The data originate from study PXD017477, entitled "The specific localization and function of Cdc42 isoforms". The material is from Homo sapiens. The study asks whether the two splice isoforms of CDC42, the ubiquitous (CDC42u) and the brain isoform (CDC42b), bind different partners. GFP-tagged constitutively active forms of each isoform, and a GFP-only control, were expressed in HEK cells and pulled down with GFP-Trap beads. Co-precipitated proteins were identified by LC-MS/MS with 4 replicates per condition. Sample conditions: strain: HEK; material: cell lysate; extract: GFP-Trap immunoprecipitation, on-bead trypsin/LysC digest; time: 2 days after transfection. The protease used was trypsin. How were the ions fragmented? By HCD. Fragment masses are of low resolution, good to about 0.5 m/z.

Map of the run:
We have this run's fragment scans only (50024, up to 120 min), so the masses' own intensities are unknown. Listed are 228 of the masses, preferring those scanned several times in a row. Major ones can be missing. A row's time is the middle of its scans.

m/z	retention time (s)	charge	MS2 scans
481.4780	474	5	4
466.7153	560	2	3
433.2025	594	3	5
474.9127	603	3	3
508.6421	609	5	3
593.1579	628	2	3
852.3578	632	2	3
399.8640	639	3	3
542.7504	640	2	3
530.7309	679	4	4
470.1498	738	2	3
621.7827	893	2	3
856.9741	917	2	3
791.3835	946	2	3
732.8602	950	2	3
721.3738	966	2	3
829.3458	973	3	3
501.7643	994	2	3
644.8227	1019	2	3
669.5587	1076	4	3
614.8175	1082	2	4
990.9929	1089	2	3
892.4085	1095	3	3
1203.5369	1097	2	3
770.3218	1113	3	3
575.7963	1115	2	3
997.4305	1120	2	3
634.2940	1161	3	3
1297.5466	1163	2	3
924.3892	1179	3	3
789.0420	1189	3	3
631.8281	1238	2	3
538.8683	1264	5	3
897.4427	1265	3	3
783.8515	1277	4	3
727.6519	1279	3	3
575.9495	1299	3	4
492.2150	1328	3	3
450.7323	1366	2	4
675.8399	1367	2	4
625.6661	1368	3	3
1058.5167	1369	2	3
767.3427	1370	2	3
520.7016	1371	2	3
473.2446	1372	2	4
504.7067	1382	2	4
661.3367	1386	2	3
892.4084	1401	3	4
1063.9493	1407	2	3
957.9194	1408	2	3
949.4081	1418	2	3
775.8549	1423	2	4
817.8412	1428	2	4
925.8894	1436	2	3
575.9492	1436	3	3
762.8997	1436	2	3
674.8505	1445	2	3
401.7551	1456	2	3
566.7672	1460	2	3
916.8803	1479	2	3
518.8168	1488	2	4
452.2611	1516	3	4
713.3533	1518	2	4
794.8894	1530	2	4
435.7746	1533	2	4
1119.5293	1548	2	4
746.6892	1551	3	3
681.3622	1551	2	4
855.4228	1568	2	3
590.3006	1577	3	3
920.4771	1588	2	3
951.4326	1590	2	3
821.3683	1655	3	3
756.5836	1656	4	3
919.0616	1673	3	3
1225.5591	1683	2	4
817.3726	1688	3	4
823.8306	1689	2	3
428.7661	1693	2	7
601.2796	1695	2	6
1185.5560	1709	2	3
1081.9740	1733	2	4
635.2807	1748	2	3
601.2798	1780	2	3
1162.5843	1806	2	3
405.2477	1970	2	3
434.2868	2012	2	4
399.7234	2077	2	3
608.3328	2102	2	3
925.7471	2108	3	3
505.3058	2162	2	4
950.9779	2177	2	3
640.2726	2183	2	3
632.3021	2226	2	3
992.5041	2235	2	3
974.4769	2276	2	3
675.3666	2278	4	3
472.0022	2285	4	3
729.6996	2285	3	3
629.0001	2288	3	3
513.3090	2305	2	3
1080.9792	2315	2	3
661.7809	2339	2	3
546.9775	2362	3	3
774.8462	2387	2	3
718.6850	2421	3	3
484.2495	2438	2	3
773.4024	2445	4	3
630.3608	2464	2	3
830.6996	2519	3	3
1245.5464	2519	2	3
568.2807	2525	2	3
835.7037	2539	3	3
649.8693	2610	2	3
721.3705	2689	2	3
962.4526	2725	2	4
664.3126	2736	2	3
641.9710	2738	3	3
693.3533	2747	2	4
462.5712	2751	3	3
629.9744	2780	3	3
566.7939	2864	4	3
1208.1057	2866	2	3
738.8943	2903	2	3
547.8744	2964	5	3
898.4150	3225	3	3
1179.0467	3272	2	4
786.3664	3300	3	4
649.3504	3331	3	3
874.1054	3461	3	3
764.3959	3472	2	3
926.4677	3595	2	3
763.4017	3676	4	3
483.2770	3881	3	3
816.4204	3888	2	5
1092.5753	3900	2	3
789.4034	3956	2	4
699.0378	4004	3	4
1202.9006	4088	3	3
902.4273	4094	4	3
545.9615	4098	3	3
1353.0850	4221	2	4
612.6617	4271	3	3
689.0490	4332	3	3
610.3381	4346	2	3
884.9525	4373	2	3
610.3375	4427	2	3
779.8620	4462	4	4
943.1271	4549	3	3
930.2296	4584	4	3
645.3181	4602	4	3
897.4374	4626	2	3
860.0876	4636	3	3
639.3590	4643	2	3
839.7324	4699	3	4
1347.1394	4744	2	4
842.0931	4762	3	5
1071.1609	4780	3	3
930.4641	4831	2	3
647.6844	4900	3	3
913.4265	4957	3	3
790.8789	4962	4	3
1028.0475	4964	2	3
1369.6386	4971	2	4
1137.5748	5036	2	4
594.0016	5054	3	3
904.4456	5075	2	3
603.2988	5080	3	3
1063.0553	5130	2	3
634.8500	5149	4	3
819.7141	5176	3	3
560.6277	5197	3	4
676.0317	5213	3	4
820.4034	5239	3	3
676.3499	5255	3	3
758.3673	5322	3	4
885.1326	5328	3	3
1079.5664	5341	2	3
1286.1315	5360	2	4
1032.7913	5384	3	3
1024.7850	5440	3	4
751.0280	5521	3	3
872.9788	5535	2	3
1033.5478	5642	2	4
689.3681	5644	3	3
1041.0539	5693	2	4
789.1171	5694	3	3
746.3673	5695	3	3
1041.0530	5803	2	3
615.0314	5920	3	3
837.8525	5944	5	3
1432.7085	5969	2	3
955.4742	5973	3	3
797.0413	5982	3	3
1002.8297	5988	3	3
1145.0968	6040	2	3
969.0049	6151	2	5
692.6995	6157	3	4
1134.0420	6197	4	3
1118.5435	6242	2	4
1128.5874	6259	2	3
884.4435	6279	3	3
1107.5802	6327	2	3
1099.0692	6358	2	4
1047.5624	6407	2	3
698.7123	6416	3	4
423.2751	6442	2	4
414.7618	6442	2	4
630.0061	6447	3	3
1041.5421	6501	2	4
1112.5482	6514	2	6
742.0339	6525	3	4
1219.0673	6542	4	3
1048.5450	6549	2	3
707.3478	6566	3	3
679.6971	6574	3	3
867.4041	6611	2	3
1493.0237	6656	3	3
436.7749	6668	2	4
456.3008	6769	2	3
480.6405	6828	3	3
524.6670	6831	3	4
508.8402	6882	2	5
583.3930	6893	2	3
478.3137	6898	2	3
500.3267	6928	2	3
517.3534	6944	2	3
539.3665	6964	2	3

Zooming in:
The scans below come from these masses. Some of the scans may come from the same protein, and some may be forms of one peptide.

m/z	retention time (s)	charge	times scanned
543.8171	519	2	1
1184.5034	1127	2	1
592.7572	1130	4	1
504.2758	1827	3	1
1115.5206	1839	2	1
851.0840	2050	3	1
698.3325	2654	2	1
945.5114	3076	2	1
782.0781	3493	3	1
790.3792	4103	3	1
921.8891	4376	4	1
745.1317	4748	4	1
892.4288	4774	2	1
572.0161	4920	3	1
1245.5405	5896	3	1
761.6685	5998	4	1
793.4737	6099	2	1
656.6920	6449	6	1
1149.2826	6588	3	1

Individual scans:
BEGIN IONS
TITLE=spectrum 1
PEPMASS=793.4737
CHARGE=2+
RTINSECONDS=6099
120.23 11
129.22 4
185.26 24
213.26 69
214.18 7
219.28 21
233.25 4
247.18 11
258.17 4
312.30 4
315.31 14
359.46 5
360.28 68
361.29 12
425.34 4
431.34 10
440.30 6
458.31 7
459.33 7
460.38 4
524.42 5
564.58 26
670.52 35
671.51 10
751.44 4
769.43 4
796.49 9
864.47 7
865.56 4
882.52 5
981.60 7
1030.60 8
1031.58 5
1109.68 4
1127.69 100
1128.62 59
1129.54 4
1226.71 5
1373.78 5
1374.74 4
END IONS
Annotated peaks: 359.46: y(3) +IVK | 460.38: y(4) +T | 670.52: y(6) +PL | 1030.60: y(10) | 1127.69: y(11) +P | 564.58: y(11)^2 | 1226.71: y(12) +V | 1373.78: y(13) +F | 213.26: b(2) +IV | 360.28: b(3) +F | 459.33: b(4) +V | 129.22: y(1)-18 | 1109.68: y(11)-18 | 185.26: a(2) | 431.34: a(4) | 120.23: Imm-F | 361.29: b(3) isotope | 671.51: y(6) isotope | 1031.58: y(10) isotope | 1128.62: y(11) isotope | 1374.74: y(13) isotope
First choice: IVFVPGCSIPLTIVK 90%

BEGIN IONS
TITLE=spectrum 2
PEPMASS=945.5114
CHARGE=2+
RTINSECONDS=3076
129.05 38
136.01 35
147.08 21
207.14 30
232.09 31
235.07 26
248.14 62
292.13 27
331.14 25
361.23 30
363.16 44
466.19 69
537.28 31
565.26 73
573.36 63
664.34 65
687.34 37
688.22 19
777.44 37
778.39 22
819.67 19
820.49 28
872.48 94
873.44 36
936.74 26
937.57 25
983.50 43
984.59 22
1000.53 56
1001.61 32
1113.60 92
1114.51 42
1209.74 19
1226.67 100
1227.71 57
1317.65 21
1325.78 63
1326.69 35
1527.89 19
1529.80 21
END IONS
Annotated peaks: 147.08: y(1) +K | 248.14: y(2) +T | 361.23: y(3) +I | 573.36: y(5) +PD | 687.34: y(6) +N | 872.48: y(8) +GK | 1000.53: y(9) +Q | 1113.60: y(10) +L | 1226.67: y(11) +L | 1325.78: y(12) +V | 1527.89: y(14) +CV | 235.07: b(2) +AY | 363.16: b(3) +Q | 466.19: b(4) +C | 565.26: b(5) +V | 664.34: b(6) +V | 777.44: b(7) +L | 1317.65: b(12) | 1529.80: b(14) +PD | 129.05: y(1)-18 | 1209.74: y(11)-17 | 819.67: y(15)-18^2 | 207.14: a(2) | 537.28: a(5) | 936.74: precursor-18^2 | 136.01: Imm-Y | 688.22: y(6) isotope | 778.39: b(7) isotope | 873.44: y(8) isotope | 1001.61: y(9) isotope | 1114.51: y(10) isotope | 1227.71: y(11) isotope | 1326.69: y(12) isotope
First choice: AYQCVVLLQGKNPDITK 90%

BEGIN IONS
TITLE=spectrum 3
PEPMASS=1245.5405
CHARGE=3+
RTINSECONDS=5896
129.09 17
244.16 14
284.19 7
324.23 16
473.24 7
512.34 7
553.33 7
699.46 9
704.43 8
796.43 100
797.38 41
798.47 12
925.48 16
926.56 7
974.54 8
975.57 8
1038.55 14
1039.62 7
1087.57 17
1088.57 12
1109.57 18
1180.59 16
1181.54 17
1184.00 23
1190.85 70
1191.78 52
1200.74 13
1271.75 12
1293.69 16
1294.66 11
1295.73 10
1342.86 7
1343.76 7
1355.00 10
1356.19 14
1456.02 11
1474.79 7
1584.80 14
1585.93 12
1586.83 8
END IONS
Annotated peaks: 284.19: y(2) +HK | 704.43: y(6) | 324.23: b(3) +SVH | 129.09: y(1)-18
First choice: SVHGFQMLYADCYMNREEFWEMFDGSLYHK with an M+1 precursor 60%

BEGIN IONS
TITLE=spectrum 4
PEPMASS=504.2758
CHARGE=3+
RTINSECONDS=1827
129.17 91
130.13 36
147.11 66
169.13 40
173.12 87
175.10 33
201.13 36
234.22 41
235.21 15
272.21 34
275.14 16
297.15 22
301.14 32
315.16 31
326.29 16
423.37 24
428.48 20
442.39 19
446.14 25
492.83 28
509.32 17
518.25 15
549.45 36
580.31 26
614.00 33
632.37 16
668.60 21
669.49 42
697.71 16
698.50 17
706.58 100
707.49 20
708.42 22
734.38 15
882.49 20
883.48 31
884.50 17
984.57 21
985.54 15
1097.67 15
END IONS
Annotated peaks: 147.11: y(1) +K | 984.57: y(9) | 492.83: y(9)^2 | 1097.67: y(10) +L | 549.45: y(10)^2 | 315.16: b(3) +KGE | 882.49: b(8) | 129.17: y(1)-18 | 169.13: b(2)-17 | 297.15: b(3)-18 | 509.32: b(5)-18 | 985.54: y(9) isotope
First choice: KGEVLPEEQGPSIK 75%

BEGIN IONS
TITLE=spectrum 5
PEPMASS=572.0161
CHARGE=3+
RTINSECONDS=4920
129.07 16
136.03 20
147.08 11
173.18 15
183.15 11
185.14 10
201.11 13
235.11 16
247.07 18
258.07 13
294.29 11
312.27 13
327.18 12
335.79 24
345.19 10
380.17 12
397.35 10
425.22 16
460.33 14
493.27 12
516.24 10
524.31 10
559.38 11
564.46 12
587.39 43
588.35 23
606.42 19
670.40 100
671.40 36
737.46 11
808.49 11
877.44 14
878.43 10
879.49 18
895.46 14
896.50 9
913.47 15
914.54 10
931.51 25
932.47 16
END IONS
Against scan 1, the neutral mass is about 128.09 Da heavier. Recurring here: scan 1's y(4), y(6) and y(11)^2. Moved by the same mass: that scan's b(4) to 587.39 (b(5) here).
Annotated peaks: 147.08: y(1) +K | 460.33: y(4) +TIV | 670.40: y(6) +PL | 335.79: y(6)^2 | 516.24: y(10)^2 | 564.46: y(11)^2 +P | 587.39: b(5) | 294.29: b(5)^2 | 931.51: b(9) | 129.07: y(1)-18 | 913.47: b(9)-18 | 559.38: a(5) | 671.40: y(6) isotope | 914.54: b(9)-18 isotope | 932.47: b(9) isotope
First choice: KIVFVPGCSIPLTIVK 90%

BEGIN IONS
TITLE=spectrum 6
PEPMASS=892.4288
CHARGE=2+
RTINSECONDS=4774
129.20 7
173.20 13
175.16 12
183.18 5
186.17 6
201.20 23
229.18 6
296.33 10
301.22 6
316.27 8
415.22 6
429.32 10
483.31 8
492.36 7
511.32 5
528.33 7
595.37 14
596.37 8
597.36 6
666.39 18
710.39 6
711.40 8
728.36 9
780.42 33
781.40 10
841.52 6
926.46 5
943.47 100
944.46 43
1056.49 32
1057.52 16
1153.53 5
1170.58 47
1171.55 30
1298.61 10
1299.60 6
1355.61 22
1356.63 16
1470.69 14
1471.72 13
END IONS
Annotated peaks: 175.16: y(1) +R | 492.36: y(4) +CTL | 595.37: y(5) +C | 666.39: y(6) +A | 780.42: y(7) +N | 943.47: y(8) +Y | 1056.49: y(9) +I | 1170.58: y(10) +N | 1298.61: y(11) +Q | 1355.61: y(12) +G | 1470.69: y(13) +D | 201.20: b(2) +LS | 429.32: b(4) +LD | 728.36: b(7) +GQN | 841.52: b(8) +I | 926.46: y(8)-17 | 1153.53: y(10)-17 | 183.18: b(2)-18 | 296.33: b(3)-18 | 710.39: b(7)-18 | 711.40: b(7)-17 | 173.20: a(2) | 781.40: y(7) isotope | 944.46: y(8) isotope | 1057.52: y(9) isotope | 1171.55: y(10) isotope | 1299.60: y(11) isotope | 1356.63: y(12) isotope | 1471.72: y(13) isotope
First choice: LSLDGQNIYNACCTLR 90%

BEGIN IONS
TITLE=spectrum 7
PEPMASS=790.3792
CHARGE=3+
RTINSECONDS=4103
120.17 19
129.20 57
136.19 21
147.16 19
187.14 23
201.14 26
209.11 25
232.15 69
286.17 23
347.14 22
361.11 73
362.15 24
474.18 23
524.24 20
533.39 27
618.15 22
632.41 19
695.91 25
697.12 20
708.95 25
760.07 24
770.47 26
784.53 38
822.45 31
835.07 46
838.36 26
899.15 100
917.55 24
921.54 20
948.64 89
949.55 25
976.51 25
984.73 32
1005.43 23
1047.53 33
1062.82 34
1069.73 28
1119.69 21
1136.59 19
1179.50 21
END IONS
Annotated peaks: 232.15: y(2) +GR | 347.14: y(3) +D | 632.41: y(11)^2 | 835.07: y(14)^2 +EFE | 899.15: y(15)^2 +K | 948.64: y(16)^2 +V | 1005.43: y(17)^2 +I | 1062.82: y(18)^2 +D | 1119.69: y(19)^2 +N | 361.11: b(3) +MND | 474.18: b(4) +I | 1069.73: b(18)^2 | 917.55: y(8)-18 | 708.95: b(12)-18^2 or y(18)^3 | 770.47: y(13)^2 or y(7)-18 | 784.53: precursor-18^3 | 120.17: Imm-F | 362.15: b(3) isotope
First choice: MNDIVKEFEDRGFVQVDDGR 99%

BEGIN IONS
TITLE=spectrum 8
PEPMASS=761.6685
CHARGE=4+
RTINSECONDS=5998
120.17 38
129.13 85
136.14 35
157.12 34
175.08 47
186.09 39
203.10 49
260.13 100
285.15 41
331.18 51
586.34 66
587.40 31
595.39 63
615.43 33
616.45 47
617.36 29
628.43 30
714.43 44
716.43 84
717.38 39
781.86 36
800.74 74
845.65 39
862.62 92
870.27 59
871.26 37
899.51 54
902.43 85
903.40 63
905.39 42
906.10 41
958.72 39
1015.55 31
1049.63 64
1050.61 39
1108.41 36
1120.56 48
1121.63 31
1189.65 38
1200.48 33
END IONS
Annotated peaks: 615.43: y(5) | 716.43: y(6) +T | 1049.63: y(9) +FSV | 1120.56: y(10) +A | 845.65: y(15)^2 | 958.72: y(17)^2 +LI | 1200.48: y(22)^2 | 800.74: y(22)^3 | 203.10: b(2) +SD | 260.13: b(3) +G | 331.18: b(4) +A | 906.10: b(18)^2 | 157.12: y(1)-18 | 628.43: b(7)-17 | 175.08: y(1) or a(2) | 781.86: y(14)^2 or y(21)^3 | 902.43: y(8) or y(16)^2 | 1015.55: y(18)^2 or b(11) | 120.17: Imm-F | 717.38: y(6) isotope | 1050.61: y(9) isotope | 1121.63: y(10) isotope
First choice: SDGAEGQGQGQLLIKTVKLAFSVTNNVIR 99%

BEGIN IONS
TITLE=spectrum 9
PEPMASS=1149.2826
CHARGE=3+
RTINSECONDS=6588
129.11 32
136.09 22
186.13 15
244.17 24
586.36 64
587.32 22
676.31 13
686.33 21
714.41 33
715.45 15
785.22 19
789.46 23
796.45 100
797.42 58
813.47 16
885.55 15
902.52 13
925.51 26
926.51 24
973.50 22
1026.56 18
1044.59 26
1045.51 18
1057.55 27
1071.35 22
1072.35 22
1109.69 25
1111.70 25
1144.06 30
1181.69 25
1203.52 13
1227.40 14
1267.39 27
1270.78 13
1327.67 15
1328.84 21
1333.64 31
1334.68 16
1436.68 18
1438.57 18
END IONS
Annotated peaks: 1333.64: y(12) | 1436.68: y(13) +C | 1267.39: y(24)^2 | 1438.57: y(27)^2 +DNI | 186.13: b(3)^2 +KLE | 686.33: b(6) +LSD | 1026.56: b(9) +NII | 785.22: b(15)^2 | 1057.55: b(20)^2 | 813.47: b(23)^3 +PNL | 129.11: y(1)-18 | 244.17: y(2)-17 | 1044.59: y(19)-18^2 | 885.55: a(8) | 136.09: Imm-Y | 1334.68: y(12) isotope
First choice: KLELSDNIISGGLEVLAEKCPNLTYLNLSGNK 90%

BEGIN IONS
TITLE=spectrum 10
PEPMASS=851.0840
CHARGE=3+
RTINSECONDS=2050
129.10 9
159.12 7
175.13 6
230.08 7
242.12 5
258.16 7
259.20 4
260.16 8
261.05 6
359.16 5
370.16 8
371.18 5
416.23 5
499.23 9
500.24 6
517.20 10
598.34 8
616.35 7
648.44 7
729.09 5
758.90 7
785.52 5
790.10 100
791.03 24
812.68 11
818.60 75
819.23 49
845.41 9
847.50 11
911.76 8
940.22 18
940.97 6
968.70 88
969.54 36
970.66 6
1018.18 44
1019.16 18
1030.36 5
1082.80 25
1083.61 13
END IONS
Annotated peaks: 175.13: y(1) +R | 416.23: y(4) +LGA | 648.44: y(12)^2 | 790.10: y(15)^2 +PGE | 847.50: y(16)^2 +D | 911.76: y(17)^2 +Q | 940.22: y(18)^2 +G | 968.70: y(19)^2 +G | 1018.18: y(20)^2 +V | 1082.80: y(21)^2 +E | 159.12: b(2) +TG | 260.16: b(3) +T | 517.20: b(5) +QE | 616.35: b(6) +V | 242.12: b(3)-18 | 370.16: b(4)-18 | 598.34: b(6)-18 | 499.23: b(5)-18 or y(9)^2 | 845.41: precursor-18^3
First choice: TGTQEVGGQDPGEAVQPCRQPLGAR 90%

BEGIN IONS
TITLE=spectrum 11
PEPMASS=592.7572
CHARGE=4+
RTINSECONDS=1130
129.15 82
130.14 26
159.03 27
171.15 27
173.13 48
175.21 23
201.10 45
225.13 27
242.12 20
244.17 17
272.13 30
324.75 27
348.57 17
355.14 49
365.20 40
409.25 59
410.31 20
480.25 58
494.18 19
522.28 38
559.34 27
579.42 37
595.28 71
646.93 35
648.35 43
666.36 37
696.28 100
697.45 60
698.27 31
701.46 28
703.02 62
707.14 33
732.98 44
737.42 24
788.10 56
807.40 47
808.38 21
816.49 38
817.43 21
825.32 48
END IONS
Annotated peaks: 175.21: y(1) +R | 365.20: y(3) +CS | 480.25: y(4) +D | 595.28: y(5) +D | 696.28: y(6) +T | 348.57: y(6)^2 | 825.32: y(7) +E | 701.46: y(12)^2 | 816.49: y(14)^2 +TE | 225.13: b(2) +HS | 409.25: b(4) +LA | 579.42: b(6) +LG | 666.36: b(7) +S | 737.42: b(8) +A | 707.14: b(14)^2 | 703.02: b(20)^3 | 244.17: y(2)-18 | 522.28: b(5) or y(9)^2 | 410.31: b(4) isotope
First choice: HSLALGSATEDKDSMETDDCSR 90%

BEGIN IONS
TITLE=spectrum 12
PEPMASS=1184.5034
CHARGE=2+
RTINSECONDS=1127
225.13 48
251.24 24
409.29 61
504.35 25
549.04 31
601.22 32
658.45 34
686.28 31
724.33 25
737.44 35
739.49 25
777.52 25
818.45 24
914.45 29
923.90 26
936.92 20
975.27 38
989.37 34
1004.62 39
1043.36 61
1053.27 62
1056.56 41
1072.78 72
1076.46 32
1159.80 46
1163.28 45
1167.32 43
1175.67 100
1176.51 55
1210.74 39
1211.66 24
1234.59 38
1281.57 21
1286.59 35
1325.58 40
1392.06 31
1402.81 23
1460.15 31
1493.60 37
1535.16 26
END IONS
The same neutral mass as scan 11, at another charge and at about the same time. The peaks in common include that scan's b(2), b(4) and b(8).
Annotated peaks: 1043.36: y(9) | 1286.59: y(11) +KD | 923.90: y(17)^2 | 1072.78: y(20)^2 +LAL | 225.13: b(2) +HS | 409.29: b(4) +LA | 737.44: b(8) | 1210.74: b(12) | 1325.58: b(13) +D | 504.35: b(5)-18 | 1175.67: precursor-18^2 | 1211.66: b(12) isotope
First choice: HSLALGSATEDKDSMETDDCSR 90%

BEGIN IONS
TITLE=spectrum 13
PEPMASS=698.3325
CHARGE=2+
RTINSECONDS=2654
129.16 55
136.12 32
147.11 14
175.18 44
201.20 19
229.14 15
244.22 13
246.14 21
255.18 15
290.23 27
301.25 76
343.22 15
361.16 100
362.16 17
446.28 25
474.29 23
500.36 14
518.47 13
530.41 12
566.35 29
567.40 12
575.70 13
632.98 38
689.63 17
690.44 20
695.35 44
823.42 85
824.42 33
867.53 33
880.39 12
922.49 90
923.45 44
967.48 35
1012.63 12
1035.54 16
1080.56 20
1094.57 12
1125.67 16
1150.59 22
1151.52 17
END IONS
Relative to scan 7, this peptide measures about 973.47 Da lighter. The peaks in common include that scan's b(3) and b(4). Shifted by that mass, divided by the ion's charge: that scan's y(17)^2 to 518.47 (y(8)^2 here), y(19)^2 to 632.98 (y(10)^2 here).
Annotated peaks: 175.18: y(1) +R | 290.23: y(2) +D | 566.35: y(4) +FE | 695.35: y(5) +E | 823.42: y(6) +K | 922.49: y(7) +V | 1035.54: y(8) +I | 518.47: y(8)^2 | 1150.59: y(9) +D | 632.98: y(10)^2 +N | 246.14: b(2) +MN | 361.16: b(3) +D | 474.29: b(4) +I | 229.14: b(2)-17 | 343.22: b(3)-18 | 446.28: a(4) | 689.63: precursor-18^2 | 362.16: b(3) isotope | 567.40: y(4) isotope | 824.42: y(6) isotope | 923.45: y(7) isotope | 1151.52: y(9) isotope
First choice: MNDIVKEFEDR 99%

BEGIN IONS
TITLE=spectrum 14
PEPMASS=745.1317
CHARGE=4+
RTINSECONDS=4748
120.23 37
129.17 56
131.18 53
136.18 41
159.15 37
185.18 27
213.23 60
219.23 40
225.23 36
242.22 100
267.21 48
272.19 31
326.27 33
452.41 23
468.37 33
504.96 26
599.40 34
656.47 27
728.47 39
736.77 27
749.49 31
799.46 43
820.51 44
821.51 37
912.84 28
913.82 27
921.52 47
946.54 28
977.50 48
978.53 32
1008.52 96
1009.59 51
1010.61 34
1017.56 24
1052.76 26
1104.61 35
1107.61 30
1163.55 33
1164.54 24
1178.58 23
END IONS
Annotated peaks: 749.49: y(6) | 820.51: y(7) +A | 921.52: y(8) +T | 1008.52: y(9) +S | 504.96: y(9)^2 | 1107.61: y(10) +V | 1178.58: y(11) +A | 1052.76: y(19)^2 | 912.84: y(24)^3 | 242.22: b(2) +LQ | 129.17: y(1)-18 | 120.23: Imm-F | 1009.59: y(9) isotope
First choice: LQFEEQVNNIKPDIMAVSTACEEIKK 90%

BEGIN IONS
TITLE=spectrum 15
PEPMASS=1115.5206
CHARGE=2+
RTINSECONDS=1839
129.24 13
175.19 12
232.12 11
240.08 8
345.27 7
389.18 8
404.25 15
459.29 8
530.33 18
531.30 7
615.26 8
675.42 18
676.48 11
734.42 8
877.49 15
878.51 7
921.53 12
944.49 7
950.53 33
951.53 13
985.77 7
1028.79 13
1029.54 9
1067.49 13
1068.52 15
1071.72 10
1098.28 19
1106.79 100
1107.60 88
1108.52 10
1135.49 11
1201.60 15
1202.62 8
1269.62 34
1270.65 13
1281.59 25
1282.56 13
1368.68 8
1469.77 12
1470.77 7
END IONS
Annotated peaks: 175.19: y(1) +R | 345.27: y(3) +IG | 459.29: y(4) +N | 530.33: y(5) +A | 877.49: y(8) +PHI | 1067.49: y(10) +CS | 1269.62: y(12) +SD | 1368.68: y(13) +V | 1469.77: y(14) +T | 921.53: y(17)^2 +KDE | 389.18: b(3) +QME | 615.26: b(5)-17 | 944.49: b(8)-17 | 1135.49: a(10) | 232.12: y(2) or a(2) | 1106.79: precursor-18^2 | 531.30: y(5) isotope | 878.51: y(8) isotope | 1270.65: y(12) isotope | 1470.77: y(14) isotope
First choice: QMEKDETVSDCSPHIANIGR 90%

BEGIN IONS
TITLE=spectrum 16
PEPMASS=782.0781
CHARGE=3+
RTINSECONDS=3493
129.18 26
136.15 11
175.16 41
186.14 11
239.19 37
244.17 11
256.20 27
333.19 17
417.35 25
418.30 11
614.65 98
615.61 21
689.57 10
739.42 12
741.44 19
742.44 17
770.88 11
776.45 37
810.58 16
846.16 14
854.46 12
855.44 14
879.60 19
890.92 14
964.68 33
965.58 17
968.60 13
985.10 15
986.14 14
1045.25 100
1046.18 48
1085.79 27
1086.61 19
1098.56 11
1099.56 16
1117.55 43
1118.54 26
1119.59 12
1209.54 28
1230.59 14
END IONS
Annotated peaks: 175.16: y(1) +R | 417.35: y(3) +LE | 614.65: y(10)^2 | 846.16: y(15)^2 | 1045.25: y(19)^2 | 256.20: b(2) +VR | 1117.55: b(11) | 1230.59: b(12) +I | 964.68: b(18)^2 | 1085.79: b(20)^2 +LE | 239.19: b(2)-17 | 1099.56: b(11)-18 | 776.45: precursor-18^3 | 136.15: Imm-Y | 1118.54: b(11) isotope
First choice: VRPCVVYGGADIGQQIRDLER 90%

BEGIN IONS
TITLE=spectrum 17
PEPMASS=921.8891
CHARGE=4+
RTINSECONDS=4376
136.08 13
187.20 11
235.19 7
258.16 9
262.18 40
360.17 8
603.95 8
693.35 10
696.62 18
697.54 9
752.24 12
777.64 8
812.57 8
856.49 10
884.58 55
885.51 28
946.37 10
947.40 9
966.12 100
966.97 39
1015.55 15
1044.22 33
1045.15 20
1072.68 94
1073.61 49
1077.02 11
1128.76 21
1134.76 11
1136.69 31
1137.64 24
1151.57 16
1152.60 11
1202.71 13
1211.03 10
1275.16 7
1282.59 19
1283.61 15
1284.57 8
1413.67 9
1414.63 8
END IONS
Annotated peaks: 262.18: y(2) +SR | 946.37: y(8) | 812.57: y(14)^2 | 884.58: y(16)^2 +GS | 966.12: y(17)^2 +Y | 1015.55: y(18)^2 +V | 1044.22: y(19)^2 +G | 1072.68: y(20)^2 +G | 1136.69: y(21)^2 +Q | 360.17: b(3) +LDM | 693.35: b(6) +VPH | 1151.57: b(10) | 1282.59: b(11) +M | 603.95: y(10)-18^2 | 1413.67: b(12) or b(26)^2 | 136.08: Imm-Y | 1152.60: b(10) isotope | 1283.61: b(11) isotope
First choice: LDMVPHLETDMMQGGVYGSGGERYDSYESCDSR 90%

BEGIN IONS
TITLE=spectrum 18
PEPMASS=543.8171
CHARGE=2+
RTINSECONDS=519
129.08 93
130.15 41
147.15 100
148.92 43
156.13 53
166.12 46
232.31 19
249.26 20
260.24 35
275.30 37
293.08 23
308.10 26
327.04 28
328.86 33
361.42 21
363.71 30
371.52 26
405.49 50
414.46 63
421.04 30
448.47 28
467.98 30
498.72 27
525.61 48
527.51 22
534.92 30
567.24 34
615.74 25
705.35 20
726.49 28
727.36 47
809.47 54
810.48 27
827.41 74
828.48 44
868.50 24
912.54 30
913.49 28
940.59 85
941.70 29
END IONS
Annotated peaks: 147.15: y(1) +K | 260.24: y(2) +L | 827.41: b(7) | 940.59: b(8) +L | 129.08: y(1)-18 | 809.47: b(7)-18 | 534.92: precursor-18^2 | 828.48: b(7) isotope | 941.70: b(8) isotope
First choice: QERVEKGLK 50%; alternatively KLERGQDIK 10%

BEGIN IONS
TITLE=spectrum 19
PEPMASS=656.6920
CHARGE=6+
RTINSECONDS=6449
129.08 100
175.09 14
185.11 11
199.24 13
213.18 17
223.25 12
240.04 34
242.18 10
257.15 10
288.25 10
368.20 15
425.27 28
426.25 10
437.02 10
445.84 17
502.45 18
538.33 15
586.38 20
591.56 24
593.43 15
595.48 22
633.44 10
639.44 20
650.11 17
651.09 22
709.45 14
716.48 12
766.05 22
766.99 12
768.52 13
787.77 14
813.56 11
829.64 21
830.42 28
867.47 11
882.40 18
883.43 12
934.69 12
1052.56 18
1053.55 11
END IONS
Annotated peaks: 175.09: y(1) +R | 288.25: y(2) +I | 425.27: y(3) +H | 213.18: y(3)^2 | 538.33: y(4) +I | 639.44: y(5) +T | 768.52: y(6) +E | 882.40: y(7) +N | 1052.56: y(9) +GL | 595.48: y(10)^2 +H | 709.45: y(12)^2 +VE | 766.05: y(13)^2 +L | 257.15: b(2) +QQ | 129.08: b(2)^2 | 240.04: b(2)-17 | 368.20: b(3)-17 | 426.25: y(3) isotope | 883.43: y(7) isotope | 1053.55: y(9) isotope
First choice: QQQEGLSHLISIIKDDLEDIKLVEHGLNETIHIR with an M+1 precursor 90%

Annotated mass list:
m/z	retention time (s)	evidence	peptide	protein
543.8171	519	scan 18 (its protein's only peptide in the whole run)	QERVEKGLK (only a guess)	PLXNA4, if the peptide is right (rests on one peptide)
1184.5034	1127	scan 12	HSLALGSATEDKDSMETDDCSR	NUP188
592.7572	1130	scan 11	HSLALGSATEDKDSMETDDCSR	NUP188
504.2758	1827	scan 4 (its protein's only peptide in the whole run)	KGEVLPEEQGPSIK (uncertain)	UNC13A, if the peptide is right (rests on one peptide)
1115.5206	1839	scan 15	QMEKDETVSDCSPHIANIGR	CAPZB
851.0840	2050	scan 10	TGTQEVGGQDPGEAVQPCRQPLGAR	OGFR
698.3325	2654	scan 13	MNDIVKEFEDR	RARS1
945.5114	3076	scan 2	AYQCVVLLQGKNPDITK	RARS1
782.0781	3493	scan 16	VRPCVVYGGADIGQQIRDLER	DDX3X (or a close relative)
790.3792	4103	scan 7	MNDIVKEFEDRGFVQVDDGR	RARS1
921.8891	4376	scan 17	LDMVPHLETDMMQGGVYGSGGERYDSYESCDSR	AKAP8L
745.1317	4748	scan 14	LQFEEQVNNIKPDIMAVSTACEEIKK	DIAPH3
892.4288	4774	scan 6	LSLDGQNIYNACCTLR	PTBP1
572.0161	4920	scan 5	KIVFVPGCSIPLTIVK	RARS1
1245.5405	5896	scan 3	SVHGFQMLYADCYMNREEFWEMFDGSLYHK with an M+1 precursor (uncertain)	DHCR24, if the peptide is right
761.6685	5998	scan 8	SDGAEGQGQGQLLIKTVKLAFSVTNNVIR	NUP188
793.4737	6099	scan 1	IVFVPGCSIPLTIVK	RARS1
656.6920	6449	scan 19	QQQEGLSHLISIIKDDLEDIKLVEHGLNETIHIR with an M+1 precursor	NUP54
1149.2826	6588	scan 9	KLELSDNIISGGLEVLAEKCPNLTYLNLSGNK	ANP32E

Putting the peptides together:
- Scans 1, 2, 5, 7 and 13: 5 peptides of Arginine--tRNA ligase, cytoplasmic (RARS1, P54136). These scans cover residues 290-306 and 342-377 of its 660 residues.
- Scans 8, 11 and 12: 2 peptides of Nucleoporin NUP188 (NUP188, Q5SRE5). These scans cover residues 798-826 and 1251-1272 of its 1749 residues.